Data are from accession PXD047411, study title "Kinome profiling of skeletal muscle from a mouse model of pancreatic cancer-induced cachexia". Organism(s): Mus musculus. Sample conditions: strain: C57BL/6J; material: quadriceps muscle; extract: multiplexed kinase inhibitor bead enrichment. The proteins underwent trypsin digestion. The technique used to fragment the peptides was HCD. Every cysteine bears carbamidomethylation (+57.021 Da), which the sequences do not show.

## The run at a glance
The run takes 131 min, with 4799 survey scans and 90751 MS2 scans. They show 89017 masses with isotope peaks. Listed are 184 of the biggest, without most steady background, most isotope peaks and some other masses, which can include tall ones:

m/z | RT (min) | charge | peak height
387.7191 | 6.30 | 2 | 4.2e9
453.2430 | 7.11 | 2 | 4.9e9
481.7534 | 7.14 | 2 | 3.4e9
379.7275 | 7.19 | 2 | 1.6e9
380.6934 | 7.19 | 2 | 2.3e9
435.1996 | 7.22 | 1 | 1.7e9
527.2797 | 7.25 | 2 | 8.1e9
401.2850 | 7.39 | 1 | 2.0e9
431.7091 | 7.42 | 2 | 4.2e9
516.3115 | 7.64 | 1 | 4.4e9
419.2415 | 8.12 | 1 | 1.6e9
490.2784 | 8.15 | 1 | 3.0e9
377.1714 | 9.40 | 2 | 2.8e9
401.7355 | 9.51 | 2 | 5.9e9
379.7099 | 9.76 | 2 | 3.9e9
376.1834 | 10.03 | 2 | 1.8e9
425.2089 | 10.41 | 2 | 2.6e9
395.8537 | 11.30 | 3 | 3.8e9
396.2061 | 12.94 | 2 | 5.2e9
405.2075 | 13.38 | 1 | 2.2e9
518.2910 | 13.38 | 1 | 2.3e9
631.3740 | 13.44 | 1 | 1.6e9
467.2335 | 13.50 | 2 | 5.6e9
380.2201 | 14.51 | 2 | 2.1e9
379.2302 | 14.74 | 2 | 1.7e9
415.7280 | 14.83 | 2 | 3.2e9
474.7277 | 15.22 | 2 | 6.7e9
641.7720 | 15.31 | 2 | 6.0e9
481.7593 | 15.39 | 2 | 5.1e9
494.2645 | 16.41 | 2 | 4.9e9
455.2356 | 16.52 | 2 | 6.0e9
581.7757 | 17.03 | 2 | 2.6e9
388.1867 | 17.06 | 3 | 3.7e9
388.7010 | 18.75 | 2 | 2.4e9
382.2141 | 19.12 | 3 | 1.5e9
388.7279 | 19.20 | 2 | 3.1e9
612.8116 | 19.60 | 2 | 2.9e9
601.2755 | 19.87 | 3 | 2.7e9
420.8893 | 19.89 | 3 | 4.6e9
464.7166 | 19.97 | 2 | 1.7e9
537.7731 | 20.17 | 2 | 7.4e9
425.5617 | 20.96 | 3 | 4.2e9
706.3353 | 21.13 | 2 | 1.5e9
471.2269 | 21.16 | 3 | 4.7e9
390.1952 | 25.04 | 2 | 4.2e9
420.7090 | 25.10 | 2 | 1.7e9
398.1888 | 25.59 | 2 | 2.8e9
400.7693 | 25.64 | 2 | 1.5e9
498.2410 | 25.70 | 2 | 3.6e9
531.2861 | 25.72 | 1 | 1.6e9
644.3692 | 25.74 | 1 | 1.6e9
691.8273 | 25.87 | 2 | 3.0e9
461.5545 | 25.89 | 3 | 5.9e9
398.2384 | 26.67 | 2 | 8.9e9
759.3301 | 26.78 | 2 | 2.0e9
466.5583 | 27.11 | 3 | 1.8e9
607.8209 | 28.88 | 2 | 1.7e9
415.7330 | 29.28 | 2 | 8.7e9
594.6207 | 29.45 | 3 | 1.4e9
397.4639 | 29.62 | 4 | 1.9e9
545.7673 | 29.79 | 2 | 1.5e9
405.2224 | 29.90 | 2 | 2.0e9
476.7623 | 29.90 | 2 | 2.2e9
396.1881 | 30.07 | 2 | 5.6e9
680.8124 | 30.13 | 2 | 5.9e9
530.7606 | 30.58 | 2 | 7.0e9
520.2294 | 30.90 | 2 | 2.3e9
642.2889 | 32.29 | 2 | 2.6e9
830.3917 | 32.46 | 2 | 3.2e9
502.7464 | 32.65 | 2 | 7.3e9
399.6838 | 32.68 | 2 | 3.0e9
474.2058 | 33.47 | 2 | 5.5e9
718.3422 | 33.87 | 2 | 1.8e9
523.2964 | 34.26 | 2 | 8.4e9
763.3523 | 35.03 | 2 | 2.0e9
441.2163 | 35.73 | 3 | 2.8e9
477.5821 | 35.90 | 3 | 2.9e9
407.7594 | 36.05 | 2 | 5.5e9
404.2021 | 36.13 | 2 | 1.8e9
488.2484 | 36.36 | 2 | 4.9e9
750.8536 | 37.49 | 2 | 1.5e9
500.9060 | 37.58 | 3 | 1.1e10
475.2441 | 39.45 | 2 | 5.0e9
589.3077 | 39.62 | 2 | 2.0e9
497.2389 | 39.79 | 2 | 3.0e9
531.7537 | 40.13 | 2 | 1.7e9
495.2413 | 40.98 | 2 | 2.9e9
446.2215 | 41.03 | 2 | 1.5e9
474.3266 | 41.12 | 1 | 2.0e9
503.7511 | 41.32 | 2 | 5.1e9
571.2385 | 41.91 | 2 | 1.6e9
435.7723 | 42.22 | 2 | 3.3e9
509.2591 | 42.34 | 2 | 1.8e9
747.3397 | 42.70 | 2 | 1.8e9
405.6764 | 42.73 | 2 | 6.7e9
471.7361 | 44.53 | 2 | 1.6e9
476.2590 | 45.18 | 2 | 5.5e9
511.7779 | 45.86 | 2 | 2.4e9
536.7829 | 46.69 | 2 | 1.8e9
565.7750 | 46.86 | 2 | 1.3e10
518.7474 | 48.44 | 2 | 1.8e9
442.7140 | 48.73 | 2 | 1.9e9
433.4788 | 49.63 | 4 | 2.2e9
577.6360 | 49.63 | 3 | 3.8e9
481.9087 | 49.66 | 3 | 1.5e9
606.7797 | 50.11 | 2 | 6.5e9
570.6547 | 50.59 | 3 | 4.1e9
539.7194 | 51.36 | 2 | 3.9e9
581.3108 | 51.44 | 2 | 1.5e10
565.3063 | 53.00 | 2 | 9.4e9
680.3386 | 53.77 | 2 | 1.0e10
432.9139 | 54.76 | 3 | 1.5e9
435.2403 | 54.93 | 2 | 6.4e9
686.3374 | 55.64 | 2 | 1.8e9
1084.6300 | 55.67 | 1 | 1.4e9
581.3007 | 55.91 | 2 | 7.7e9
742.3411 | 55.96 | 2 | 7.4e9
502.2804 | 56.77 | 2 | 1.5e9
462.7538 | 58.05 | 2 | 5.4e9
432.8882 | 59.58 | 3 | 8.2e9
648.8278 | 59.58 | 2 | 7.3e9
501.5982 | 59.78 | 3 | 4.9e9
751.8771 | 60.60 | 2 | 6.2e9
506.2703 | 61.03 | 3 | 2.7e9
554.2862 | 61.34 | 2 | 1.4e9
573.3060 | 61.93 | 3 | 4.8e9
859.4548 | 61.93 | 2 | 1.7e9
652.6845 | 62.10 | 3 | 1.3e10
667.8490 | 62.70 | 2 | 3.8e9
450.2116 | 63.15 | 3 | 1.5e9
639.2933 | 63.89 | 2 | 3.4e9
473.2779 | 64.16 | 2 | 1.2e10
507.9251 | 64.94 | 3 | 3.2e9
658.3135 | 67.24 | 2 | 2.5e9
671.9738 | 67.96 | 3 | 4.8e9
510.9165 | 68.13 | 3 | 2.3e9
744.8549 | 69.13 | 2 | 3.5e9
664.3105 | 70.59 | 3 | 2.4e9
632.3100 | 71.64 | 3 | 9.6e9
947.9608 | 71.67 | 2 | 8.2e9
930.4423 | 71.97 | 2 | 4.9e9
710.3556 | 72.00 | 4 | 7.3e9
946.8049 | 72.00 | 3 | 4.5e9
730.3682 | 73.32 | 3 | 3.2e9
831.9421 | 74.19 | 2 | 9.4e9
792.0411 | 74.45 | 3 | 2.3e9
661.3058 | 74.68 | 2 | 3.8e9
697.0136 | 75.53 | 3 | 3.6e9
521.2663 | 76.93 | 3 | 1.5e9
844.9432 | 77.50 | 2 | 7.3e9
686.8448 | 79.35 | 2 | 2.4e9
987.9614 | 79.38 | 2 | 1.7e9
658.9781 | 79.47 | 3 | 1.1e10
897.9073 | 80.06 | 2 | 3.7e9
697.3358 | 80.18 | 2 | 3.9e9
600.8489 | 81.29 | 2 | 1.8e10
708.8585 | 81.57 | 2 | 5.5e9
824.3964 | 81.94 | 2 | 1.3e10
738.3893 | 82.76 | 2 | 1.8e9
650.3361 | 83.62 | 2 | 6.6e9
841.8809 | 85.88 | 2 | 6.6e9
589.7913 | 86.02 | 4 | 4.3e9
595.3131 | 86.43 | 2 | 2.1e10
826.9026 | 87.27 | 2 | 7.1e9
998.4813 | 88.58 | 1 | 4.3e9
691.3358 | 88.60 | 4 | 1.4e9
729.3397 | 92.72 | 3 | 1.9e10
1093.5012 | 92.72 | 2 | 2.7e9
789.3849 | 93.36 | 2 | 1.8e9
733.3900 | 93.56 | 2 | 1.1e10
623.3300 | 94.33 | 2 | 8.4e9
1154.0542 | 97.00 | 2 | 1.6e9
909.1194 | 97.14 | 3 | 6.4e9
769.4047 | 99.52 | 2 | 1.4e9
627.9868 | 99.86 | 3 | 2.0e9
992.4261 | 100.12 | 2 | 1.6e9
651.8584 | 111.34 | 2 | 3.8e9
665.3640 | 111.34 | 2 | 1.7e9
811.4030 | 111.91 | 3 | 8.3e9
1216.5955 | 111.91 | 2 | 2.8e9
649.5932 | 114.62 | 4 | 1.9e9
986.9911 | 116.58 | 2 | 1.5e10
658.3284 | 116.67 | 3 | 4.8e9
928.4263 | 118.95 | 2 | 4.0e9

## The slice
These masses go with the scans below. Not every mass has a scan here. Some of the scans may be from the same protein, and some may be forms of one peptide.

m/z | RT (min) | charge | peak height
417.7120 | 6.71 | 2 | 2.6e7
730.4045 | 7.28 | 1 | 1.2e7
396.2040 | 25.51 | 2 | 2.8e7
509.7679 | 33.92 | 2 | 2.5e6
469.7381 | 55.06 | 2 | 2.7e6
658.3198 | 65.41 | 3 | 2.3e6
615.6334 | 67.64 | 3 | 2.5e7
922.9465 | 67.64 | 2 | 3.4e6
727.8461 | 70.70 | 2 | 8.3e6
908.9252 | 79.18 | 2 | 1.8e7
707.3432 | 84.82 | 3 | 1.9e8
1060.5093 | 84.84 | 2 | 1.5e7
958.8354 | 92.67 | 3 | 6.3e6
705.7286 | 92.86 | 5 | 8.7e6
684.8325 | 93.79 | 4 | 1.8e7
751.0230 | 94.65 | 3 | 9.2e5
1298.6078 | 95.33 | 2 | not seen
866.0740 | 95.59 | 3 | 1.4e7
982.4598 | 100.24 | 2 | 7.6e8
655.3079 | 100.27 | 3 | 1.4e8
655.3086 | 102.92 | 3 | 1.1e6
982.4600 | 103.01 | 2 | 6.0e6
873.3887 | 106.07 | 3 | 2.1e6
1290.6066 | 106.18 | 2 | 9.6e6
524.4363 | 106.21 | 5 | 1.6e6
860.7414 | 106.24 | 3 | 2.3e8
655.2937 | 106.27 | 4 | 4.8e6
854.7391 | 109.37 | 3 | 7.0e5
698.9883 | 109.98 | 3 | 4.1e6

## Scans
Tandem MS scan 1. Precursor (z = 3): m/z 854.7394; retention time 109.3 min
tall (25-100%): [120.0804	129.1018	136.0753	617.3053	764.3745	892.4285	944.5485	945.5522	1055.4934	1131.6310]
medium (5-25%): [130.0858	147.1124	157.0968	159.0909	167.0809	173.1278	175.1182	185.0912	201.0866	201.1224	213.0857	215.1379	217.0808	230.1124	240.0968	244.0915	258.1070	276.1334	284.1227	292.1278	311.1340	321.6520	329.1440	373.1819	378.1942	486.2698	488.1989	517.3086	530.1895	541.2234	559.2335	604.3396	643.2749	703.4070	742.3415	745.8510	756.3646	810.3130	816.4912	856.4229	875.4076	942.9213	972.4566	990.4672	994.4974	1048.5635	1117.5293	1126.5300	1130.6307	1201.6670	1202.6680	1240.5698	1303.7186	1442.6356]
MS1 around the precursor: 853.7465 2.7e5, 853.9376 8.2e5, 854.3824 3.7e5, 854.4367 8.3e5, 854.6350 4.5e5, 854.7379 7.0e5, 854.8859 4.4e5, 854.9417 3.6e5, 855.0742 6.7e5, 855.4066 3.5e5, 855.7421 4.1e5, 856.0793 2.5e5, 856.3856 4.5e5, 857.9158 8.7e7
Fragment matches: 175.1182 y1, 373.1819 y3, 486.2698 y4, 617.3053 y5, 764.3745 y6, 892.4285 y7, 1055.4934 y8, 1126.5300 y9, 1240.5698 y10, 1442.6356 y12, 1117.5293 y19++, 258.1070 b2, 329.1440 b3, 875.4076 y7-NH3, 240.0968 b2-H2O, 311.1340 b3-H2O, 643.2749 b6-NH3, 321.6520 b6-H2O++, 756.3646 b7-NH3, 378.1942 b7-H2O++, 990.4672 b9-NH3, 745.8510 b14-NH3++, 230.1124 a2, 173.1278 int SI-CO, 201.0866 int EA, 201.1224 int SI, 215.1379 int LT, 276.1334 int QF, 292.1278 int YQ, 120.0804 F immonium, 136.0753 Y immonium
Proposed sequence: QEAPPHIFSISDNAYQFMLTD[Dehydrated]R, tentative; QEAPPHIFSISDNAYQFMLT[Dehydrated]DR, doubtful
Source protein: Myosin-4 (Myh4, Q5SX39) (or a close relative)

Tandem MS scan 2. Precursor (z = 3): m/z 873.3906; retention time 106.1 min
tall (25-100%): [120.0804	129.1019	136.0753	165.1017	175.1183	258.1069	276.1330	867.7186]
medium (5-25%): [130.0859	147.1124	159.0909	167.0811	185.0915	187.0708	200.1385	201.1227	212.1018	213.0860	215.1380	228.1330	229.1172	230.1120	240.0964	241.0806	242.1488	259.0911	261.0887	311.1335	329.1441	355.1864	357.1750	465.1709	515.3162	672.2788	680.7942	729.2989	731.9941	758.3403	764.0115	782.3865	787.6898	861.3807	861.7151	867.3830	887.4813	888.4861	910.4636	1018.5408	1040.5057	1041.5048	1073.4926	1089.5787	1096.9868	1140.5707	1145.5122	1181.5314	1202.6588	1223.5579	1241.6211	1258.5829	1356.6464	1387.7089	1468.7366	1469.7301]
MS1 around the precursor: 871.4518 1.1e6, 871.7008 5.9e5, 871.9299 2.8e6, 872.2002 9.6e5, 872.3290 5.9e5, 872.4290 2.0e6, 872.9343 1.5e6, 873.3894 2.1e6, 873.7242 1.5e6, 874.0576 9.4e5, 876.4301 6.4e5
Fragment matches: 175.1183 y1, 782.3865 y6, 1258.5829 y10, 1096.9868 y18++, 1145.5122 y19++, 764.0115 y19+++, 787.6898 y20+++, 258.1069 b2, 329.1441 b3, 680.7942 b12++, 240.0964 b2-H2O, 241.0806 b2-NH3, 311.1335 b3-H2O, 672.2788 b12-NH3++, 729.2989 b13-NH3++, 230.1120 a2, 867.3830 precursor-H2O+++, 867.7186 precursor-NH3+++, 201.1227 int SI, 215.1380 int LT, 276.1330 int QF, 120.0804 F immonium, 136.0753 Y immonium
Proposed sequence: QEAPPHIFSISDNAYQFMLTDR + a calcium ion in place of two protons (+37.947 Da) (site open), tentative
Source protein: Myosin-4 (Myh4, Q5SX39) (or a close relative), if the peptide is right

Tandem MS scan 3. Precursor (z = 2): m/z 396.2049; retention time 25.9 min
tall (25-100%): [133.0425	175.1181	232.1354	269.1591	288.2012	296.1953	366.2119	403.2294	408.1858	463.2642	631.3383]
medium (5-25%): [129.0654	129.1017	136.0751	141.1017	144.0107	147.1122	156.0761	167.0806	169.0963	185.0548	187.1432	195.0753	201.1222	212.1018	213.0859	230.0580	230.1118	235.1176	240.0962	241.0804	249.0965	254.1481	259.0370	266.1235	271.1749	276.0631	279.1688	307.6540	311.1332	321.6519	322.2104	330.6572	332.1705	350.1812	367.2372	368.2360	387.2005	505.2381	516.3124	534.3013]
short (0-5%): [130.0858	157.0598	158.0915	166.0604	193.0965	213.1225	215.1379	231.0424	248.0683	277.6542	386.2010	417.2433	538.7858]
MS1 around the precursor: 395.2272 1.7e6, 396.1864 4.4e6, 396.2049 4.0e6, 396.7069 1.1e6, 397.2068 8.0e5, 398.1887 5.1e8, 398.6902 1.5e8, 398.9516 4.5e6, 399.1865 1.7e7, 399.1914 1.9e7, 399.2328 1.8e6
Fragment matches: 269.1591 y2, 366.2119 y3, 463.2642 y4, 232.1354 y4++, 534.3013 y5, 330.6572 b6++, 240.0962 b2-H2O, 241.0804 b2-NH3, 311.1332 b3-H2O, 408.1858 b4-H2O, 505.2381 b5-H2O, 321.6519 b6-H2O++, 230.1118 a2, 387.2005 precursor-H2O++, 332.1705 int PPH
Proposed sequence: QEAPPHI, confident
Source protein: Myosin-4 (Myh4, Q5SX39) (or a close relative)

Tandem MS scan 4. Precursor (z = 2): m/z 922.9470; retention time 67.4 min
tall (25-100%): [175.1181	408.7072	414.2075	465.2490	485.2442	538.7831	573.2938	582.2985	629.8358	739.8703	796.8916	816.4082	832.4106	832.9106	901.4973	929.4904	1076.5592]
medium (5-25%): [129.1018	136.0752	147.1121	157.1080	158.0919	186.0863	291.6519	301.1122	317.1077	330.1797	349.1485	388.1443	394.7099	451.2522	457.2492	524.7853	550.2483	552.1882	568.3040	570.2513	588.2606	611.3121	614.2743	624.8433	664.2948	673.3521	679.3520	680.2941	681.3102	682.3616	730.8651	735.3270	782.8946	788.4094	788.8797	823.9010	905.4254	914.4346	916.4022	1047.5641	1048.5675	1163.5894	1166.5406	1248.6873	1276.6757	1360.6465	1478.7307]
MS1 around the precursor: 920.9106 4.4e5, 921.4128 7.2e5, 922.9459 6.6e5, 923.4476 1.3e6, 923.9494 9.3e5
Fragment matches: 916.4022 y8, 1166.5406 y10, 1360.6465 y12, 414.2075 b3, 485.2442 b4, 582.2985 b5, 679.3520 b6, 816.4082 b7, 929.4904 b8, 465.2490 b8++, 1076.5592 b9, 538.7831 b9++, 1163.5894 b10, 1276.6757 b11, 682.3616 b12++, 1478.7307 b13, 739.8703 b13++, 796.8916 b14++, 832.4106 b15++, 349.1485 y3-H2O, 552.1882 y5-NH3, 664.2948 y6-H2O, 573.2938 b10-H2O++, 629.8358 b11-H2O++, 673.3521 b12-H2O++, 730.8651 b13-H2O++, 823.9010 b15-NH3++, 457.2492 a4, 788.4094 a7, 901.4973 a8, 1048.5675 a9, 1248.6873 a11, 914.4346 precursor-NH3++, 158.0919 int NA-CO, 186.0863 int NA, 301.1122 int DNA, 317.1077 int SDN, 388.1443 int SDNA, 136.0752 Y immonium, 832.9106 b15++ isotope
Proposed sequence: RQEAPPHIFSISDNAY, confident
Source protein: Myosin-4 (Myh4, Q5SX39) (or a close relative)

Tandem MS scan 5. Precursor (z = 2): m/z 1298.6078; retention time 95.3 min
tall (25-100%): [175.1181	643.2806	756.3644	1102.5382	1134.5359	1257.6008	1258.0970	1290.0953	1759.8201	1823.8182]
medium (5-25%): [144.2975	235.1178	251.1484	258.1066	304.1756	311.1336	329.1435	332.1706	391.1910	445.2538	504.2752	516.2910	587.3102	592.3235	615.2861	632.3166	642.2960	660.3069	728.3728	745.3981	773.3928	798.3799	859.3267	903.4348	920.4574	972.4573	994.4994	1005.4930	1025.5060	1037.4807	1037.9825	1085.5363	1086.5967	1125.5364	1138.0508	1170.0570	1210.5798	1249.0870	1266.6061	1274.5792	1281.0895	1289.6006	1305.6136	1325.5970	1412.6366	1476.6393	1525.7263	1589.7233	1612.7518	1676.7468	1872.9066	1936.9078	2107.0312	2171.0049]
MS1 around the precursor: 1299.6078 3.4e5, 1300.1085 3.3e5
Fragment matches: 175.1181 y1, 391.1910 y3, 504.2752 y4, 798.3799 y6, 1274.5792 y10, 1476.6393 y12, 1589.7233 y13, 1676.7468 y14, 1823.8182 y15, 1936.9078 y16, 1037.4807 y17++, 2171.0049 y18, 1134.5359 y19++, 1170.0570 y20++, 258.1066 b2, 329.1435 b3, 660.3069 b6, 773.3928 b7, 920.4574 b8, 587.3102 y5-CH4SO, 1025.5060 y8-CH4SO, 1210.5798 y10-CH4SO, 1325.5970 y11-CH4SO, 1412.6366 y12-CH4SO, 1525.7263 y13-CH4SO, 1612.7518 y14-CH4SO, 1759.8201 y15-CH4SO, 1872.9066 y16-CH4SO, 1102.5382 y19-CH4SO++, 1125.5364 y19-H2O++, 1138.0508 y20-CH4SO++, 311.1336 b3-H2O, 642.2960 b6-H2O, 643.2806 b6-NH3, 756.3644 b7-NH3, 903.4348 b8-NH3, 1305.6136 b12-NH3, 632.3166 a6, 745.3981 a7, 1266.6061 precursor-CH4SO++, 1289.6006 precursor-H2O++, 1290.0953 precursor-NH3++, 235.1178 int PH, 251.1484 int HI, 332.1706 int PPH, 445.2538 int PPHI, 592.3235 int PPHIF, 1037.9825 y17++ isotope
Proposed sequence: QEAPPHIFSISDNAYQFM[Oxidation]LTDR, confident
Source protein: Myosin-4 (Myh4, Q5SX39) (or a close relative)

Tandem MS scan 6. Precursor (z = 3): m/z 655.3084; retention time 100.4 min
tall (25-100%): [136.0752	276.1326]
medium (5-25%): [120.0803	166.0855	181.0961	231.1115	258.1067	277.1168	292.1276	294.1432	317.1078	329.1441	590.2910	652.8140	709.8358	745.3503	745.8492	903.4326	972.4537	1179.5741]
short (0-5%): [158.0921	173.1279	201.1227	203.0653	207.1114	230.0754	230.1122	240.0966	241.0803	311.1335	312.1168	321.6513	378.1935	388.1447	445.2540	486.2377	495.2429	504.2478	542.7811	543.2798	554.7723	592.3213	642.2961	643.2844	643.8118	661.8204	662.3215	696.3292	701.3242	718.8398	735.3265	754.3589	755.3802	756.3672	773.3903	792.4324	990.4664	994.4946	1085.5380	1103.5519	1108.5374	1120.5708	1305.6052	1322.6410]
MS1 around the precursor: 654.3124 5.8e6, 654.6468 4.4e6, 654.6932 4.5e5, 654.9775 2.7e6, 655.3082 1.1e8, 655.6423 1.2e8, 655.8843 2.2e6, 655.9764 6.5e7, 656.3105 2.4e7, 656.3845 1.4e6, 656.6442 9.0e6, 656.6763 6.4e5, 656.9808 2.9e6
Compared with scan 5, the neutral mass is about 632.30 Da lighter. The peaks in common include that scan's b2, b3 and b7. Shifted by that mass: that scan's y6 to 166.0855 (y1 here).
Fragment matches: 166.0855 y1, 294.1432 y2, 258.1067 b2, 329.1441 b3, 773.3903 b7, 504.2478 b9++, 1120.5708 b10, 1322.6410 b12, 661.8204 b12++, 718.8398 b13++, 754.3589 b14++, 276.1326 y2-H2O, 277.1168 y2-NH3, 240.0966 b2-H2O, 241.0803 b2-NH3, 311.1335 b3-H2O, 312.1168 b3-NH3, 643.2844 b6-NH3, 321.6513 b6-H2O++, 755.3802 b7-H2O, 756.3672 b7-NH3, 378.1935 b7-H2O++, 903.4326 b8-NH3, 990.4664 b9-NH3, 495.2429 b9-H2O++, 1103.5519 b10-NH3, 1305.6052 b12-NH3, 652.8140 b12-H2O++, 709.8358 b13-H2O++, 745.3503 b14-H2O++, 745.8492 b14-NH3++, 230.1122 a2, 173.1279 int SI-CO, 201.1227 int SI, 203.0653 int SD, 230.0754 int DN, 292.1276 int YQ, 317.1078 int SDN, 388.1447 int SDNA, 445.2540 int PPHI, 592.3213 int PPHIF, 120.0803 F immonium, 136.0752 Y immonium, 662.3215 b12++ isotope
Proposed sequence: QEAPPHIFSISDNAYQF, confident
Source protein: Myosin-4 (Myh4, Q5SX39) (or a close relative)

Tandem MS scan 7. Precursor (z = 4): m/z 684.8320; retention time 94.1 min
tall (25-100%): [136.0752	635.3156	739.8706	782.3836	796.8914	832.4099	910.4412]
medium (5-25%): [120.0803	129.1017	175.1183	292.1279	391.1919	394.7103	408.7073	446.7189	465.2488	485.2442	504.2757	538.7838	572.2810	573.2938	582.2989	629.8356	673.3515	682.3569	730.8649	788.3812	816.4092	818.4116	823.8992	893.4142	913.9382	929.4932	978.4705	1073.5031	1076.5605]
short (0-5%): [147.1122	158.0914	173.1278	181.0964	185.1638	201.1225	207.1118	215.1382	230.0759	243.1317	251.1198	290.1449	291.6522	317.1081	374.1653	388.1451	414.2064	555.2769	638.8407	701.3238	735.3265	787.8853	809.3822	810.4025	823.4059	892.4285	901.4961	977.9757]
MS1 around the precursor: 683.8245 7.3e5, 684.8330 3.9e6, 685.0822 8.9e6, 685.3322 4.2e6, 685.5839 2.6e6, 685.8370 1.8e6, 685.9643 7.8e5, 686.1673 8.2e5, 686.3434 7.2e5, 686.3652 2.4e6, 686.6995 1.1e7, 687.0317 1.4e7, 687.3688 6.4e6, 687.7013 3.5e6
Against scan 4, this peptide measures about 891.42 Da heavier. Recurring here: scan 4's b8, b8++, b9, b9++, b12++, b13++, b14++ and b15++.
Fragment matches: 175.1183 y1, 290.1449 y2, 391.1919 y3, 504.2757 y4, 635.3156 y5, 782.3836 y6, 910.4412 y7, 1073.5031 y8, 414.2064 b3, 485.2442 b4, 582.2989 b5, 291.6522 b5++, 816.4092 b7, 408.7073 b7++, 929.4932 b8, 465.2488 b8++, 1076.5605 b9, 538.7838 b9++, 638.8407 b11++, 682.3569 b12++, 739.8706 b13++, 796.8914 b14++, 832.4099 b15++, 555.2769 b15+++, 913.9382 b16++, 977.9757 b17++, 158.0914 y1-NH3, 374.1653 y3-NH3, 892.4285 y7-H2O, 893.4142 y7-NH3, 446.7189 y7-H2O++, 573.2938 b10-H2O++, 629.8356 b11-H2O++, 673.3515 b12-H2O++, 730.8649 b13-H2O++, 787.8853 b14-H2O++, 788.3812 b14-NH3++, 823.4059 b15-H2O++, 823.8992 b15-NH3++, 901.4961 a8, 173.1278 int SI-CO, 201.1225 int SI, 215.1382 int LT, 230.0759 int DN, 292.1279 int YQ, 317.1081 int SDN, 388.1451 int SDNA, 120.0803 F immonium, 136.0752 Y immonium, 978.4705 b17++ isotope
Proposed sequence: RQEAPPHIFSISDNAYQFMLTDR, confident
Source protein: Myosin-4 (Myh4, Q5SX39) (or a close relative)

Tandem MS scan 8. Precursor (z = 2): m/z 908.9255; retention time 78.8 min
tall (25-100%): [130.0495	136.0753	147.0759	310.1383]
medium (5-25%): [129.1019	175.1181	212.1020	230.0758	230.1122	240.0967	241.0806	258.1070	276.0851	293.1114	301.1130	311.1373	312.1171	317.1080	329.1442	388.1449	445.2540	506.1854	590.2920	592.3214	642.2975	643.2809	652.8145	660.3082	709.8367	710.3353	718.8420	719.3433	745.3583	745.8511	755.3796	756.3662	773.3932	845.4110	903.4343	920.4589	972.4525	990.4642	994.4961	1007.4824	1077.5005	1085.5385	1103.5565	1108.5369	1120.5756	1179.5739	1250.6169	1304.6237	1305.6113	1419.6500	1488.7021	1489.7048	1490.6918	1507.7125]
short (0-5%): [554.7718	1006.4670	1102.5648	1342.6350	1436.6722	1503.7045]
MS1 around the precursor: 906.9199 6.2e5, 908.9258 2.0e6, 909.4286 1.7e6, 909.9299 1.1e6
Relative to scan 6, this peptide measures about 147.07 Da lighter. Recurring here: scan 6's b2, b3, b7, b10 and b13++. Shifted by that mass: scan 6's y2 to 147.0759 (y1 here).
Fragment matches: 147.0759 y1, 310.1383 y2, 1488.7021 y13, 258.1070 b2, 329.1442 b3, 660.3082 b6, 773.3932 b7, 920.4589 b8, 1007.4824 b9, 1120.5756 b10, 1436.6722 b13, 718.8420 b13++, 1507.7125 b14, 130.0495 y1-NH3, 293.1114 y2-NH3, 240.0967 b2-H2O, 241.0806 b2-NH3, 311.1373 b3-H2O, 312.1171 b3-NH3, 642.2975 b6-H2O, 643.2809 b6-NH3, 755.3796 b7-H2O, 756.3662 b7-NH3, 903.4343 b8-NH3, 990.4642 b9-NH3, 1102.5648 b10-H2O, 1103.5565 b10-NH3, 1304.6237 b12-H2O, 1305.6113 b12-NH3, 652.8145 b12-H2O++, 1419.6500 b13-NH3, 709.8367 b13-H2O++, 1489.7048 b14-H2O, 1490.6918 b14-NH3, 745.3583 b14-H2O++, 745.8511 b14-NH3++, 230.1122 a2, 230.0758 int DN, 301.1130 int DNA, 317.1080 int SDN, 388.1449 int SDNA, 445.2540 int PPHI, 592.3214 int PPHIF, 136.0753 Y immonium, 710.3353 b13-H2O++ isotope, 719.3433 b13++ isotope
Proposed sequence: QEAPPHIFSISDNAYQ, confident
Source protein: Myosin-4 (Myh4, Q5SX39) (or a close relative)

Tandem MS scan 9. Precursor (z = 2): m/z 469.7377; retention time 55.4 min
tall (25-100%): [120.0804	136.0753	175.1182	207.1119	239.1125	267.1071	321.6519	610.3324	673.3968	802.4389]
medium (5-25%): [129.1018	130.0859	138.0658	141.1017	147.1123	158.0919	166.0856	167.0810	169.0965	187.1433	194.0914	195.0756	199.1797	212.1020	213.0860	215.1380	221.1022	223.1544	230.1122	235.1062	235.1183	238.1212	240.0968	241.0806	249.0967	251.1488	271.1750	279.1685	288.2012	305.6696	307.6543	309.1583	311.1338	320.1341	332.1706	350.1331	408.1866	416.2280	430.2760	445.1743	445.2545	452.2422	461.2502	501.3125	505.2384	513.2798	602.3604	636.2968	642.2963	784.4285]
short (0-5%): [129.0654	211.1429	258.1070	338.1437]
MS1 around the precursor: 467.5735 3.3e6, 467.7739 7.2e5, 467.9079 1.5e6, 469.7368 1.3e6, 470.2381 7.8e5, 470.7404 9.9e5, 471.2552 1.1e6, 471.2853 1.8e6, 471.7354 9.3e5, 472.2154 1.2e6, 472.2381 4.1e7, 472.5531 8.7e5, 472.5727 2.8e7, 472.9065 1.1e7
Against scan 3, this peptide measures about 147.07 Da heavier. Shifted by that mass, divided by the ion's charge: that scan's y2 to 416.2280 (y3 here), y3 to 513.2798 (y4 here), y4 to 610.3324 (y5 here), y4++ to 305.6696 (y5++ here).
Fragment matches: 166.0856 y1, 279.1685 y2, 416.2280 y3, 513.2798 y4, 610.3324 y5, 305.6696 y5++, 258.1070 b2, 240.0968 b2-H2O, 241.0806 b2-NH3, 311.1338 b3-H2O, 408.1866 b4-H2O, 505.2384 b5-H2O, 642.2963 b6-H2O, 321.6519 b6-H2O++, 230.1122 a2, 332.1706 int PPH, 445.2545 int PPHI, 120.0804 F immonium
Proposed sequence: QEAPPHIF, confident
Source protein: Myosin-4 (Myh4, Q5SX39) (or a close relative)

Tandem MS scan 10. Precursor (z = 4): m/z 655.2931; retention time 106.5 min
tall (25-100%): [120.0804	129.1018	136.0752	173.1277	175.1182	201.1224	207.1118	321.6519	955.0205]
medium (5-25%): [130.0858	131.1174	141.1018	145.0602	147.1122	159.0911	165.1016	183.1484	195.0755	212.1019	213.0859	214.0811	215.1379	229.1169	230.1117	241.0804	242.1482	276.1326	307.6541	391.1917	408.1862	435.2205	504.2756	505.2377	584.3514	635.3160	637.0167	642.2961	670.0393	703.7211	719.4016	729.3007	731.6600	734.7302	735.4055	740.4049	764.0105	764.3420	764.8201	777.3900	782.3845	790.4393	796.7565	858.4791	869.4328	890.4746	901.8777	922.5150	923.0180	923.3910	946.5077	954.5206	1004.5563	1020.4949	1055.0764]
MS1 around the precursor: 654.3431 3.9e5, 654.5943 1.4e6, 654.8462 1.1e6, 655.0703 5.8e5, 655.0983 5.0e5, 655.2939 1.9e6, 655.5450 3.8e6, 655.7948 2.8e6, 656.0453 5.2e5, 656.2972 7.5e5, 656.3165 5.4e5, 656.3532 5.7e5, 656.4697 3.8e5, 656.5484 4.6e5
Fragment matches: 175.1182 y1, 391.1917 y3, 504.2756 y4, 635.3160 y5, 782.3845 y6, 923.3910 y15++, 731.6600 y18+++, 764.0105 y19+++, 241.0804 b2-NH3, 408.1862 b4-H2O, 505.2377 b5-H2O, 642.2961 b6-H2O, 321.6519 b6-H2O++, 729.3007 b13-NH3++, 764.8201 b14-NH3++, 230.1117 a2, 173.1277 int SI-CO, 201.1224 int SI, 215.1379 int LT, 276.1326 int QF, 435.2205 int FSIS, 120.0804 F immonium, 136.0752 Y immonium, 764.3420 y19+++ isotope
Proposed sequence: QEAPPHIFSISDNAYQFMLTDR, carrying a calcium ion in place of two protons (+37.947 Da) at an undetermined site, tentative
Source protein: Myosin-4 (Myh4, Q5SX39) (or a close relative), if the peptide is right

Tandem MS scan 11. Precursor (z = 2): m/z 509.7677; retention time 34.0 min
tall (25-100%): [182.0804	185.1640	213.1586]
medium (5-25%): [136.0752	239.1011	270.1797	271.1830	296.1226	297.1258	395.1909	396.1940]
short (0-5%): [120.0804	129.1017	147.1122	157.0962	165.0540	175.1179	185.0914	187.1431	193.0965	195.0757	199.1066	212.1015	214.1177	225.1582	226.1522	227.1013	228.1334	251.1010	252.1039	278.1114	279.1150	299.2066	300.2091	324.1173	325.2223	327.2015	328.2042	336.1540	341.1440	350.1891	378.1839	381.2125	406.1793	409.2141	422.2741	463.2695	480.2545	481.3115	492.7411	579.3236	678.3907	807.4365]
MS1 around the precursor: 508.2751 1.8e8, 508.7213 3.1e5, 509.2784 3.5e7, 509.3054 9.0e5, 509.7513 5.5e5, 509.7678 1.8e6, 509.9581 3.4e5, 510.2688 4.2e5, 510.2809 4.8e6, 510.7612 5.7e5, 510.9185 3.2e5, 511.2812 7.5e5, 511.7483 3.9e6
Fragment matches: 175.1179 y1, 409.2141 y3, 480.2545 y4, 579.3236 y5, 678.3907 y6, 807.4365 y7, 212.1015 b2, 341.1440 b3, 195.0757 b2-NH3, 324.1173 b3-NH3, 136.0752 Y immonium
Proposed sequence: NPEVVAAYR, fairly confident
Source protein: Myosin-4 (Myh4, Q5SX39) (or a close relative)

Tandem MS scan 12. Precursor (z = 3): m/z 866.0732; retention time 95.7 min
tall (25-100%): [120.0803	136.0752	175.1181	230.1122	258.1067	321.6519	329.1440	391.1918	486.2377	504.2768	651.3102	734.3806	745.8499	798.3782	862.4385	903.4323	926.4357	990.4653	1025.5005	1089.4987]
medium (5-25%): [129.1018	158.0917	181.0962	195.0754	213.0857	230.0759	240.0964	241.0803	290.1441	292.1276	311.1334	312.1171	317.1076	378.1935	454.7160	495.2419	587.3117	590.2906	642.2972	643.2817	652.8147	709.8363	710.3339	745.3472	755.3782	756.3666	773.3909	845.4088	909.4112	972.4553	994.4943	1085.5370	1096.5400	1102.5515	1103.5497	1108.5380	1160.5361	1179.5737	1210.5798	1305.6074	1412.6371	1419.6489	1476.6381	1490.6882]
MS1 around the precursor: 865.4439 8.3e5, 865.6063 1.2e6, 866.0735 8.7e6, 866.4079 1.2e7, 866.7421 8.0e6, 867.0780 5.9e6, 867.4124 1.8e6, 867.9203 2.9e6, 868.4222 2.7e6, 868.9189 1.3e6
Same neutral mass as scan 5, in a different charge state and at about the same time. Shared peaks include that scan's b2, b3, b7, y1, y3, y4, y6 and y12.
Fragment matches: 175.1181 y1, 290.1441 y2, 391.1918 y3, 504.2768 y4, 651.3102 y5, 798.3782 y6, 926.4357 y7, 1089.4987 y8, 1160.5361 y9, 1476.6381 y12, 258.1067 b2, 329.1440 b3, 773.3909 b7, 158.0917 y1-NH3, 587.3117 y5-CH4SO, 734.3806 y6-CH4SO, 862.4385 y7-CH4SO, 909.4112 y7-NH3, 454.7160 y7-H2O++, 1025.5005 y8-CH4SO, 1096.5400 y9-CH4SO, 1210.5798 y10-CH4SO, 1412.6371 y12-CH4SO, 240.0964 b2-H2O, 241.0803 b2-NH3, 311.1334 b3-H2O, 312.1171 b3-NH3, 642.2972 b6-H2O, 643.2817 b6-NH3, 321.6519 b6-H2O++, 755.3782 b7-H2O, 756.3666 b7-NH3, 378.1935 b7-H2O++, 903.4323 b8-NH3, 990.4653 b9-NH3, 495.2419 b9-H2O++, 1103.5497 b10-NH3, 1305.6074 b12-NH3, 652.8147 b12-H2O++, 1419.6489 b13-NH3, 709.8363 b13-H2O++, 710.3339 b13-NH3++, 1490.6882 b14-NH3, 745.3472 b14-H2O++, 745.8499 b14-NH3++, 230.1122 a2, 230.0759 int DN, 292.1276 int YQ, 317.1076 int SDN, 120.0803 F immonium, 136.0752 Y immonium
Proposed sequence: QEAPPHIFSISDNAYQFM[Oxidation]LTDR, confident
Source protein: Myosin-4 (Myh4, Q5SX39) (or a close relative)

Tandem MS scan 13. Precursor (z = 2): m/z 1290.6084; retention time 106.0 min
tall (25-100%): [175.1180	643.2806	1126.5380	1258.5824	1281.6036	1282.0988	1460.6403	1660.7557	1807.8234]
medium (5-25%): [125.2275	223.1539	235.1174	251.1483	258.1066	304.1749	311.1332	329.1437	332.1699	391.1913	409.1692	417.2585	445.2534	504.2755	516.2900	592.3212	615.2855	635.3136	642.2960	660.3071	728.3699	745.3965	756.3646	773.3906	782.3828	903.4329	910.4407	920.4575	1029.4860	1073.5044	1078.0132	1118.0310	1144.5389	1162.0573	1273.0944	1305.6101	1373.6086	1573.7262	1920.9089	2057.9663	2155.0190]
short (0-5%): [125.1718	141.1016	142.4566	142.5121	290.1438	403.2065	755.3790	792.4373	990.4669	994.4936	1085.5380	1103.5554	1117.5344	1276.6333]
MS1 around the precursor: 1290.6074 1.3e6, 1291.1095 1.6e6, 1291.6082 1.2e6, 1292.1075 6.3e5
Relative to scan 12, the neutral mass is about 16.00 Da lighter. Shared peaks include scan 12's b2, b3, b7, y1, y2, y3 and y4. Moved by the same mass: scan 12's y5 to 635.3136, y6 to 782.3828, y7 to 910.4407, y8 to 1073.5044, y9 to 1144.5389.
Fragment matches: 175.1180 y1, 290.1438 y2, 391.1913 y3, 504.2755 y4, 635.3136 y5, 782.3828 y6, 910.4407 y7, 1073.5044 y8, 1144.5389 y9, 1258.5824 y10, 1373.6086 y11, 1460.6403 y12, 1573.7262 y13, 1660.7557 y14, 1807.8234 y15, 1920.9089 y16, 2057.9663 y17, 1029.4860 y17++, 2155.0190 y18, 1078.0132 y18++, 1126.5380 y19++, 1162.0573 y20++, 258.1066 b2, 329.1437 b3, 660.3071 b6, 773.3906 b7, 920.4575 b8, 1117.5344 y19-H2O++, 1118.0310 y19-NH3++, 311.1332 b3-H2O, 409.1692 b4-NH3, 642.2960 b6-H2O, 643.2806 b6-NH3, 755.3790 b7-H2O, 756.3646 b7-NH3, 903.4329 b8-NH3, 990.4669 b9-NH3, 1103.5554 b10-NH3, 1305.6101 b12-NH3, 745.3965 a7, 1281.6036 precursor-H2O++, 1282.0988 precursor-NH3++, 223.1539 int HI-CO, 235.1174 int PH, 251.1483 int HI, 332.1699 int PPH, 403.2065 int APPH, 445.2534 int PPHI, 592.3212 int PPHIF
Proposed sequence: QEAPPHIFSISDNAYQFMLTDR, confident
Source protein: Myosin-4 (Myh4, Q5SX39) (or a close relative)

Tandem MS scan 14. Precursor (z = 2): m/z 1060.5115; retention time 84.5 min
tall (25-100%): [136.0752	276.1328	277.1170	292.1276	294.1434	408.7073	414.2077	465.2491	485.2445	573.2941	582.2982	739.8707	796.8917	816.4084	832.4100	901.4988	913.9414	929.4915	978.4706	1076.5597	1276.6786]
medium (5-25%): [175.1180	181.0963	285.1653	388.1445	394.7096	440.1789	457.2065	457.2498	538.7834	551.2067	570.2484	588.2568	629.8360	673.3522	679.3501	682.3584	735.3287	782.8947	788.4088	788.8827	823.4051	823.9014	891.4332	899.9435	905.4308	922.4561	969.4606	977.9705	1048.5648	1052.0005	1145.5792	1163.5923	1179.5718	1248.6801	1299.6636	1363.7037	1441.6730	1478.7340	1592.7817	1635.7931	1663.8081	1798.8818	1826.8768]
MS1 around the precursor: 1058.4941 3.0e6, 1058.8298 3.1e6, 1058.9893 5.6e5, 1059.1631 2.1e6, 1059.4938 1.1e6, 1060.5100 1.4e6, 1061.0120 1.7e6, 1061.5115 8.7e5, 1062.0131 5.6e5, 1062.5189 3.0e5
Compared with scan 6, the neutral mass is about 156.11 Da heavier. Shared peaks include that scan's y2. Shifted by that mass: scan 6's b2 to 414.2077 (b3 here), b3 to 485.2445 (b4 here), b7 to 929.4915 (b8 here), b10 to 1276.6786 (b11 here), b12 to 1478.7340 (b13 here).
Fragment matches: 294.1434 y2, 457.2065 y3, 1441.6730 y12, 285.1653 b2, 414.2077 b3, 485.2445 b4, 582.2982 b5, 679.3501 b6, 816.4084 b7, 929.4915 b8, 1076.5597 b9, 538.7834 b9++, 1163.5923 b10, 1276.6786 b11, 1363.7037 b12, 682.3584 b12++, 1478.7340 b13, 739.8707 b13++, 1592.7817 b14, 796.8917 b14++, 1663.8081 b15, 832.4100 b15++, 1826.8768 b16, 913.9414 b16++, 977.9705 b17++, 276.1328 y2-H2O, 277.1170 y2-NH3, 440.1789 y3-NH3, 1145.5792 b10-H2O, 573.2941 b10-H2O++, 629.8360 b11-H2O++, 673.3522 b12-H2O++, 823.4051 b15-H2O++, 823.9014 b15-NH3++, 905.4308 b16-NH3++, 969.4606 b17-NH3++, 457.2498 a4, 788.4088 a7, 901.4988 a8, 1048.5648 a9, 1248.6801 a11, 1798.8818 a16, 1052.0005 precursor-NH3++, 292.1276 int YQ, 388.1445 int SDNA, 136.0752 Y immonium, 978.4706 b17++ isotope
Proposed sequence: RQEAPPHIFSISDNAYQF, confident
Source protein: Myosin-4 (Myh4, Q5SX39) (or a close relative)

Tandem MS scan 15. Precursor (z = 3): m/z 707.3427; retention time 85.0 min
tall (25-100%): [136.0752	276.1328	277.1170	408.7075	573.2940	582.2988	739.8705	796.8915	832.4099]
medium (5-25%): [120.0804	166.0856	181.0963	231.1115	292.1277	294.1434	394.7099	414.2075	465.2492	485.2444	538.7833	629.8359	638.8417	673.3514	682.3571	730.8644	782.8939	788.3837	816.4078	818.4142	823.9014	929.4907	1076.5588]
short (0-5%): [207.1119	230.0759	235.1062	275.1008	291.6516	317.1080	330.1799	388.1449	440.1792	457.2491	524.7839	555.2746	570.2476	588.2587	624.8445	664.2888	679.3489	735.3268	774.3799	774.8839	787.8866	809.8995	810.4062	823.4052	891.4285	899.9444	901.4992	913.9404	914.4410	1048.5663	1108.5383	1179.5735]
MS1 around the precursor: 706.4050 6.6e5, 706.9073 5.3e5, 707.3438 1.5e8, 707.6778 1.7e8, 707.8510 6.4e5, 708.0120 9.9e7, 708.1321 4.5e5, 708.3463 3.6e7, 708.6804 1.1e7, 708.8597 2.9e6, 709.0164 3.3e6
Same neutral mass as scan 14, in a different charge state and at about the same time. Recurring here: that scan's b9, b9++, b12++, b13++, b14++, b15++, b16++ and y2.
Fragment matches: 166.0856 y1, 294.1434 y2, 414.2075 b3, 485.2444 b4, 582.2988 b5, 291.6516 b5++, 679.3489 b6, 816.4078 b7, 408.7075 b7++, 929.4907 b8, 465.2492 b8++, 1076.5588 b9, 538.7833 b9++, 638.8417 b11++, 682.3571 b12++, 739.8705 b13++, 796.8915 b14++, 832.4099 b15++, 913.9404 b16++, 276.1328 y2-H2O, 277.1170 y2-NH3, 440.1792 y3-NH3, 573.2940 b10-H2O++, 629.8359 b11-H2O++, 673.3514 b12-H2O++, 730.8644 b13-H2O++, 787.8866 b14-H2O++, 788.3837 b14-NH3++, 823.4052 b15-H2O++, 823.9014 b15-NH3++, 457.2491 a4, 901.4992 a8, 1048.5663 a9, 207.1119 int FS-CO, 230.0759 int DN, 235.1062 int FS, 292.1277 int YQ, 317.1080 int SDN, 388.1449 int SDNA, 120.0804 F immonium, 136.0752 Y immonium, 914.4410 b16++ isotope
Proposed sequence: RQEAPPHIFSISDNAYQF, confident
Source protein: Myosin-4 (Myh4, Q5SX39) (or a close relative)

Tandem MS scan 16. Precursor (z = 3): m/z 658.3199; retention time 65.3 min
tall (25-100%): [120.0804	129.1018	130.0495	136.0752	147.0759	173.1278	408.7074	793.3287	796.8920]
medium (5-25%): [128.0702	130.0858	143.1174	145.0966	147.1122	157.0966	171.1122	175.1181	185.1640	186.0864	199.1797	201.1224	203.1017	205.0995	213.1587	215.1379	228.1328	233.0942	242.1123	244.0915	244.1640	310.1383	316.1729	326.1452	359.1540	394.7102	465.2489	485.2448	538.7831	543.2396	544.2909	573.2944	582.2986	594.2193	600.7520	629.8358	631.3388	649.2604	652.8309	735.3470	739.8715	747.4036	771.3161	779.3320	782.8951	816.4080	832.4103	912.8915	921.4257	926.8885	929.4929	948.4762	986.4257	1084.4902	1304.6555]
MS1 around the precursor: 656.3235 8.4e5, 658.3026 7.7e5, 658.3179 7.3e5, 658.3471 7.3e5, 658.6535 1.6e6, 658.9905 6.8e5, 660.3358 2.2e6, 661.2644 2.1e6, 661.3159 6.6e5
Relative to scan 4, the neutral mass is about 128.06 Da heavier. The peaks in common include that scan's b5, b7, b8, b8++, b9++, b13++, b14++ and b15++.
Fragment matches: 147.0759 y1, 310.1383 y2, 485.2448 b4, 582.2986 b5, 816.4080 b7, 408.7074 b7++, 929.4929 b8, 465.2489 b8++, 538.7831 b9++, 739.8715 b13++, 796.8920 b14++, 832.4103 b15++, 130.0495 y1-NH3, 793.3287 y7-NH3, 573.2944 b10-H2O++, 629.8358 b11-H2O++, 173.1278 int SI-CO, 186.0864 int NA, 201.1224 int SI, 120.0804 F immonium, 136.0752 Y immonium
Proposed sequence: RQEAPPHIFSISDNAYQ, confident
Source protein: Myosin-4 (Myh4, Q5SX39) (or a close relative)

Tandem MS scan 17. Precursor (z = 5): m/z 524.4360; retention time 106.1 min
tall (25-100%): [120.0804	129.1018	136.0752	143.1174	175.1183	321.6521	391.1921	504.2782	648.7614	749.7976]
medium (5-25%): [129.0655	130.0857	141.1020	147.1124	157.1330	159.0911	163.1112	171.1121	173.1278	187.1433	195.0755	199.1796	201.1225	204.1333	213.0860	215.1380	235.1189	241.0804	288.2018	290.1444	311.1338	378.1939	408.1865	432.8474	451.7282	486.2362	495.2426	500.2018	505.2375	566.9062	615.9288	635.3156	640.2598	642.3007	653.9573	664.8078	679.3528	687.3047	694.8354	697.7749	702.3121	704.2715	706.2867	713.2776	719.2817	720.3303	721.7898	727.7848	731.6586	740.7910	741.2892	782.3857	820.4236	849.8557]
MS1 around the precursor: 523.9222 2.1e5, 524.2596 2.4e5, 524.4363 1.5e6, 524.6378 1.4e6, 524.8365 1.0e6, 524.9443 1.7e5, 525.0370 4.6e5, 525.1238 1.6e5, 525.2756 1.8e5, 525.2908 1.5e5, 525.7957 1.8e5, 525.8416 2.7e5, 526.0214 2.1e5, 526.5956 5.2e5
Fragment matches: 175.1183 y1, 290.1444 y2, 391.1921 y3, 504.2782 y4, 635.3156 y5, 782.3857 y6, 706.2867 y11++, 749.7976 y12++, 849.8557 y14++, 731.6586 y18+++, 697.7749 y11-NH3++, 740.7910 y12-H2O++, 741.2892 y12-NH3++, 241.0804 b2-NH3, 311.1338 b3-H2O, 408.1865 b4-H2O, 505.2375 b5-H2O, 642.3007 b6-H2O, 321.6521 b6-H2O++, 378.1939 b7-H2O++, 451.7282 b8-H2O++, 495.2426 b9-H2O++, 173.1278 int SI-CO, 187.1433 int LT-CO, 201.1225 int SI, 215.1380 int LT, 235.1189 int PH, 679.3528 int PPHIFS, 120.0804 F immonium, 136.0752 Y immonium
Proposed sequence: QEAPPHIFSISDNAYQFMLTDR + a calcium ion in place of two protons (+37.947 Da) (site open), tentative
Source protein: Myosin-4 (Myh4, Q5SX39) (or a close relative), if the peptide is right

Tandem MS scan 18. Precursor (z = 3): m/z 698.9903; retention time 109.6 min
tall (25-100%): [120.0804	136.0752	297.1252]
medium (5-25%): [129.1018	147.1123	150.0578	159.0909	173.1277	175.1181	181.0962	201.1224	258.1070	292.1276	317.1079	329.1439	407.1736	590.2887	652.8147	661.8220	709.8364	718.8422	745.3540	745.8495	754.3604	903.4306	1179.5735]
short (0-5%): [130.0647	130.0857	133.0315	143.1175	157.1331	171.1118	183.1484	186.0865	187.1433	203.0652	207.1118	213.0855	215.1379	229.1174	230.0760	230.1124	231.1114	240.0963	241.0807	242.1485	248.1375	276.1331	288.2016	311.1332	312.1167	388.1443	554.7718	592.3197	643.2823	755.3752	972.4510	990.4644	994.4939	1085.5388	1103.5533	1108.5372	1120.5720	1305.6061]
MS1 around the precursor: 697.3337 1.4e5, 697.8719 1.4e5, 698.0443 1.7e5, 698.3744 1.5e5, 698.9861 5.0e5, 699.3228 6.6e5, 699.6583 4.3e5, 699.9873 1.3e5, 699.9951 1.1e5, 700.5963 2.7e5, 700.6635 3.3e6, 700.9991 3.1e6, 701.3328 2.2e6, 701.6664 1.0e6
Against scan 6, this peptide measures about 131.05 Da heavier. Recurring here: scan 6's b2, b3, b10, b12++, b13++ and b14++. Shifted by that mass: that scan's y1 to 297.1252 (y2 here).
Fragment matches: 150.0578 y1, 297.1252 y2, 258.1070 b2, 329.1439 b3, 1120.5720 b10, 661.8220 b12++, 718.8422 b13++, 754.3604 b14++, 407.1736 y3-H2O, 240.0963 b2-H2O, 241.0807 b2-NH3, 311.1332 b3-H2O, 312.1167 b3-NH3, 643.2823 b6-NH3, 755.3752 b7-H2O, 903.4306 b8-NH3, 990.4644 b9-NH3, 1103.5533 b10-NH3, 1305.6061 b12-NH3, 652.8147 b12-H2O++, 709.8364 b13-H2O++, 745.3540 b14-H2O++, 745.8495 b14-NH3++, 230.1124 a2, 173.1277 int SI-CO, 186.0865 int NA, 201.1224 int SI, 203.0652 int SD, 230.0760 int DN, 248.1375 int QF-CO, 276.1331 int QF, 292.1276 int YQ, 317.1079 int SDN, 388.1443 int SDNA, 592.3197 int PPHIF, 120.0804 F immonium, 136.0752 Y immonium
Proposed sequence: QEAPPHIFSISDNAYQFM, fairly confident
Source protein: Myosin-4 (Myh4, Q5SX39) (or a close relative)

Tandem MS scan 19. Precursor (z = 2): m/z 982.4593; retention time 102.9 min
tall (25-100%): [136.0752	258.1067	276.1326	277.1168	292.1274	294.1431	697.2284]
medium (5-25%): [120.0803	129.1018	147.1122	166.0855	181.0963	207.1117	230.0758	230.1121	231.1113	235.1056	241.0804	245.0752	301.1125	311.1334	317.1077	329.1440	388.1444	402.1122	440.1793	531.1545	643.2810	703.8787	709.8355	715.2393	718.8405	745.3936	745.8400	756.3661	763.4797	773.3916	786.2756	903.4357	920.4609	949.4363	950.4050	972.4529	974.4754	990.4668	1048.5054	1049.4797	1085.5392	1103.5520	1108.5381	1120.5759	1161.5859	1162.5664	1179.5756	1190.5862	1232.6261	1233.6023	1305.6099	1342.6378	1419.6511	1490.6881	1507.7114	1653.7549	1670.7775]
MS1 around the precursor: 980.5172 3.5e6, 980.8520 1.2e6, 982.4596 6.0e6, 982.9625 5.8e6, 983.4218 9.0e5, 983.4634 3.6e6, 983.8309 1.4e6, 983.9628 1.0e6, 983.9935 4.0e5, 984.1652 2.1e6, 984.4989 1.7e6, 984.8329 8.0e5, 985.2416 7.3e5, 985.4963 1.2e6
Same neutral mass as scan 6, at another charge, but 3 min later. Shared peaks include scan 6's b2, b3, b7, b10, b13++, y1 and y2.
Fragment matches: 166.0855 y1, 294.1431 y2, 258.1067 b2, 329.1440 b3, 773.3916 b7, 920.4609 b8, 1120.5759 b10, 718.8405 b13++, 1507.7114 b14, 1670.7775 b15, 276.1326 y2-H2O, 277.1168 y2-NH3, 440.1793 y3-NH3, 241.0804 b2-NH3, 311.1334 b3-H2O, 643.2810 b6-NH3, 756.3661 b7-NH3, 903.4357 b8-NH3, 990.4668 b9-NH3, 1103.5520 b10-NH3, 1190.5862 b11-NH3, 1305.6099 b12-NH3, 1419.6511 b13-NH3, 709.8355 b13-H2O++, 1490.6881 b14-NH3, 745.8400 b14-NH3++, 1653.7549 b15-NH3, 230.1121 a2, 745.3936 a7, 207.1117 int FS-CO, 230.0758 int DN, 235.1056 int FS, 292.1274 int YQ, 301.1125 int DNA, 317.1077 int SDN, 388.1444 int SDNA, 120.0803 F immonium, 136.0752 Y immonium
Proposed sequence: QEAPPHIFSISDNAYQF, confident
Source protein: Myosin-4 (Myh4, Q5SX39) (or a close relative)

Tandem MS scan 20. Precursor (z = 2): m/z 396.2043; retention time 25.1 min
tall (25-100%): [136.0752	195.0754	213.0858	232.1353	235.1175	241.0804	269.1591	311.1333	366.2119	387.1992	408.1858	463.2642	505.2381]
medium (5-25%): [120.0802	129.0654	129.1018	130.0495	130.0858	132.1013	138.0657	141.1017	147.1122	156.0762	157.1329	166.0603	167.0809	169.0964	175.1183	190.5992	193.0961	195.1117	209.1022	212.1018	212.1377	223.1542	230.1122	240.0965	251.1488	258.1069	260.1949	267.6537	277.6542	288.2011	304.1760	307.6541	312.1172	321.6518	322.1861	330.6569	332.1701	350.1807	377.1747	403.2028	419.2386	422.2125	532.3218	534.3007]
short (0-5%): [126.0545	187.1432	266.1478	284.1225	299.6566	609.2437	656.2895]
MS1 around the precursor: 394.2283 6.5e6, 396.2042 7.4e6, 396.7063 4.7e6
Same precursor as scan 3. Shared peaks include that scan's b6++, y2, y3, y4, y4++ and y5.
Fragment matches: 132.1013 y1, 269.1591 y2, 366.2119 y3, 463.2642 y4, 232.1353 y4++, 534.3007 y5, 267.6537 y5++, 258.1069 b2, 330.6569 b6++, 251.1488 y2-H2O, 240.0965 b2-H2O, 241.0804 b2-NH3, 311.1333 b3-H2O, 312.1172 b3-NH3, 408.1858 b4-H2O, 505.2381 b5-H2O, 321.6518 b6-H2O++, 230.1122 a2, 387.1992 precursor-H2O++, 141.1017 int AP-CO, 169.0964 int AP, 195.1117 int PP, 235.1175 int PH, 266.1478 int APP, 332.1701 int PPH
Proposed sequence: QEAPPHI, confident
Source protein: Myosin-4 (Myh4, Q5SX39) (or a close relative)

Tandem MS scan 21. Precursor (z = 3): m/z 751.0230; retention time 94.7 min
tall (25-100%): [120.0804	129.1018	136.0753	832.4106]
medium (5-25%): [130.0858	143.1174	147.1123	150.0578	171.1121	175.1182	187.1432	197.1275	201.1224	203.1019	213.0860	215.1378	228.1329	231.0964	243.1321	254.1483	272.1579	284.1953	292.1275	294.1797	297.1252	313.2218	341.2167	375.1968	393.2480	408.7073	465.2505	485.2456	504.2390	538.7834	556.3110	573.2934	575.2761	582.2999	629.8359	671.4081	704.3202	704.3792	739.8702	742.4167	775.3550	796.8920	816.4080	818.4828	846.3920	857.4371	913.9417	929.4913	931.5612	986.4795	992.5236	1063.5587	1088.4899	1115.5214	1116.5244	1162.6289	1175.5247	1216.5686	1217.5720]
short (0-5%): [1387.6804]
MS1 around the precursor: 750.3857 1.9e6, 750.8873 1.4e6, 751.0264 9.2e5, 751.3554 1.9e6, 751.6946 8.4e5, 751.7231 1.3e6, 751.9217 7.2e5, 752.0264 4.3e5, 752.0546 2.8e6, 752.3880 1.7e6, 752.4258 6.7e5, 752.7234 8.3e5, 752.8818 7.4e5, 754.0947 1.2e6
Relative to scan 14, this peptide measures about 131.04 Da heavier. Recurring here: that scan's b5, b7, b8, b9++, b13++, b14++, b15++ and b16++.
Fragment matches: 150.0578 y1, 297.1252 y2, 485.2456 b4, 582.2999 b5, 816.4080 b7, 408.7073 b7++, 929.4913 b8, 465.2505 b8++, 538.7834 b9++, 739.8702 b13++, 796.8920 b14++, 832.4106 b15++, 913.9417 b16++, 573.2934 b10-H2O++, 629.8359 b11-H2O++, 201.1224 int SI, 292.1275 int YQ, 120.0804 F immonium, 136.0753 Y immonium
Proposed sequence: RQEAPPHIFSISDNAYQFM, confident
Source protein: Myosin-4 (Myh4, Q5SX39) (or a close relative)

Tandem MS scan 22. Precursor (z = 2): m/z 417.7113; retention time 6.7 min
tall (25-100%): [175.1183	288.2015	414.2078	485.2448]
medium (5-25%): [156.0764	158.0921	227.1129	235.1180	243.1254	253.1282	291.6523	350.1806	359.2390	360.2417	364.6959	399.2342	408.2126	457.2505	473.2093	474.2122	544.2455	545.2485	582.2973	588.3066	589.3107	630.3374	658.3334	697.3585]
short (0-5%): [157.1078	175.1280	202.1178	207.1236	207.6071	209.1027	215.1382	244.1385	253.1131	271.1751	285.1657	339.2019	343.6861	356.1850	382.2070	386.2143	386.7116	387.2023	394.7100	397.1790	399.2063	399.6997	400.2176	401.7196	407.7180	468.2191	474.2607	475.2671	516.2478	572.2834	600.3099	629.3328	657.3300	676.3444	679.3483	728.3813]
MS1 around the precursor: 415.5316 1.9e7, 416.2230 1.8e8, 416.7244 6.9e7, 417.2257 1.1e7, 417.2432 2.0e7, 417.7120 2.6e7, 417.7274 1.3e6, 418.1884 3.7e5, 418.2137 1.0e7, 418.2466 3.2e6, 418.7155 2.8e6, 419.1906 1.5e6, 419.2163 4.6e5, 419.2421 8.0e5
Compared with scan 4, this peptide measures about 1010.47 Da lighter. Recurring here: scan 4's b3, b4, b5 and b6. Shifted by that mass, divided by the ion's charge: scan 4's b14++ to 291.6523 (b5++ here), y12 to 350.1806 (y3 here).
Fragment matches: 156.0764 y1, 253.1282 y2, 350.1806 y3, 285.1657 b2, 414.2078 b3, 485.2448 b4, 243.1254 b4++, 582.2973 b5, 291.6523 b5++, 679.3483 b6, 235.1180 y2-H2O, 397.1790 b3-NH3, 468.2191 b4-NH3, 386.2143 a3, 457.2505 a4
Proposed sequence: RQEAPPH, fairly confident
Source protein: Myosin-4 (Myh4, Q5SX39) (or a close relative)

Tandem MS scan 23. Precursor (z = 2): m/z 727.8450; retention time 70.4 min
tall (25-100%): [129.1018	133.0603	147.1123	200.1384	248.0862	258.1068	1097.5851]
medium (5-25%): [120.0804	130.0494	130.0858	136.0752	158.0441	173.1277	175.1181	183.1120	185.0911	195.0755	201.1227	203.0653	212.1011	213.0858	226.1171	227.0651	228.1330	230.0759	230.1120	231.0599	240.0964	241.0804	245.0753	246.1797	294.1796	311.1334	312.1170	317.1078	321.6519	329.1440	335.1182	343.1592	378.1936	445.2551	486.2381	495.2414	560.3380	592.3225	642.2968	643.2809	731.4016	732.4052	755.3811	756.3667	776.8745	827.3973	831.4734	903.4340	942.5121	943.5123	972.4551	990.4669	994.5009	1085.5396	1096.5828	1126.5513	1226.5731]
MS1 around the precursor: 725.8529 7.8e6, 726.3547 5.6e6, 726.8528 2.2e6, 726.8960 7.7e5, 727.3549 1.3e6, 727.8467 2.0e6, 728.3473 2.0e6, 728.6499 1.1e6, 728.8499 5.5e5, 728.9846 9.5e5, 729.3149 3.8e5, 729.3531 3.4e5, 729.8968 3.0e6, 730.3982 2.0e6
Compared with scan 8, the neutral mass is about 362.16 Da lighter. Shared peaks include scan 8's b2 and b3. Shifted by that mass: scan 8's y13 to 1126.5513 (y10 here).
Fragment matches: 133.0603 y1, 248.0862 y2, 335.1182 y3, 1126.5513 y10, 258.1068 b2, 329.1440 b3, 230.0759 y2-H2O, 231.0599 y2-NH3, 317.1078 y3-H2O, 240.0964 b2-H2O, 241.0804 b2-NH3, 311.1334 b3-H2O, 312.1170 b3-NH3, 642.2968 b6-H2O, 643.2809 b6-NH3, 321.6519 b6-H2O++, 755.3811 b7-H2O, 756.3667 b7-NH3, 378.1936 b7-H2O++, 903.4340 b8-NH3, 990.4669 b9-NH3, 495.2414 b9-H2O++, 230.1120 a2, 173.1277 int SI-CO, 183.1120 int SI-H2O, 201.1227 int SI, 203.0653 int SD, 445.2551 int PPHI, 592.3225 int PPHIF, 120.0804 F immonium
Proposed sequence: QEAPPHIFSISDN, fairly confident
Source protein: Myosin-4 (Myh4, Q5SX39) (or a close relative)

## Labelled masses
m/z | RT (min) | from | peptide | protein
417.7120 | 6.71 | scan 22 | RQEAPPH | Myh4 (or a close relative)
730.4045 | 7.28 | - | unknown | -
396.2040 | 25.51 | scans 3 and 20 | QEAPPHI | Myh4 (or a close relative)
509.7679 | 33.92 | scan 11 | NPEVVAAYR | Myh4 (or a close relative)
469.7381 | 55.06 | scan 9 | QEAPPHIF | Myh4 (or a close relative)
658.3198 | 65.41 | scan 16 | RQEAPPHIFSISDNAYQ | Myh4 (or a close relative)
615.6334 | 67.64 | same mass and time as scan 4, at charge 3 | RQEAPPHIFSISDNAY | Myh4 (or a close relative)
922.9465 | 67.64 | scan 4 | RQEAPPHIFSISDNAY | Myh4 (or a close relative)
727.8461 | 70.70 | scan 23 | QEAPPHIFSISDN | Myh4 (or a close relative)
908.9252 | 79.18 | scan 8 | QEAPPHIFSISDNAYQ | Myh4 (or a close relative)
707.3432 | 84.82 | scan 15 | RQEAPPHIFSISDNAYQF | Myh4 (or a close relative)
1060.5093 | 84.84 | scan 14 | RQEAPPHIFSISDNAYQF | Myh4 (or a close relative)
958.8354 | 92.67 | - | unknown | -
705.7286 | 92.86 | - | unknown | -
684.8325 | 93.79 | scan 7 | RQEAPPHIFSISDNAYQFMLTDR | Myh4 (or a close relative)
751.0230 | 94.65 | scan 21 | RQEAPPHIFSISDNAYQFM | Myh4 (or a close relative)
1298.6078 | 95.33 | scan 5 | QEAPPHIFSISDNAYQFM[Oxidation]LTDR | Myh4 (or a close relative)
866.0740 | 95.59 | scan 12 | QEAPPHIFSISDNAYQFM[Oxidation]LTDR | Myh4 (or a close relative)
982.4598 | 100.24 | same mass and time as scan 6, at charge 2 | QEAPPHIFSISDNAYQF | Myh4 (or a close relative)
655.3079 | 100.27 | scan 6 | QEAPPHIFSISDNAYQF | Myh4 (or a close relative)
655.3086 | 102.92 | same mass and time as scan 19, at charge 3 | QEAPPHIFSISDNAYQF | Myh4 (or a close relative)
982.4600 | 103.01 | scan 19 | QEAPPHIFSISDNAYQF | Myh4 (or a close relative)
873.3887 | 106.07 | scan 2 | QEAPPHIFSISDNAYQFMLTDR with a calcium ion in place of two protons (+37.947 Da); the site is not settled (only a guess) | Myh4 (or a close relative), if the peptide is right
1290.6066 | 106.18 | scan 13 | QEAPPHIFSISDNAYQFMLTDR | Myh4 (or a close relative)
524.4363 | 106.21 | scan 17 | QEAPPHIFSISDNAYQFMLTDR with a calcium ion in place of two protons (+37.947 Da); the site is not settled (only a guess) | Myh4 (or a close relative), if the peptide is right
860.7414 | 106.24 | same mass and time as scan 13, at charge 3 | QEAPPHIFSISDNAYQFMLTDR | Myh4 (or a close relative)
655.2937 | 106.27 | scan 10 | QEAPPHIFSISDNAYQFMLTDR + a calcium ion in place of two protons (+37.947 Da) (site open) (only a guess) | Myh4 (or a close relative), if the peptide is right
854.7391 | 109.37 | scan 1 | QEAPPHIFSISDNAYQFMLTD[Dehydrated]R (site uncertain) | Myh4 (or a close relative)
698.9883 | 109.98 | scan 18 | QEAPPHIFSISDNAYQFM | Myh4 (or a close relative)

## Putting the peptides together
- Scans 1, 3, 4, 5, 6, 7, 8, 9, 11, 12, 13, 14, 15, 16, 18, 19, 20, 21, 22 and 23: 14 peptides of Myosin-4 (Myh4, Q5SX39). These scans cover residues 136-144 and 148-170 of its 1939 residues. Each could also come from a close relative. Scans 2, 10 and 17 may belong here too.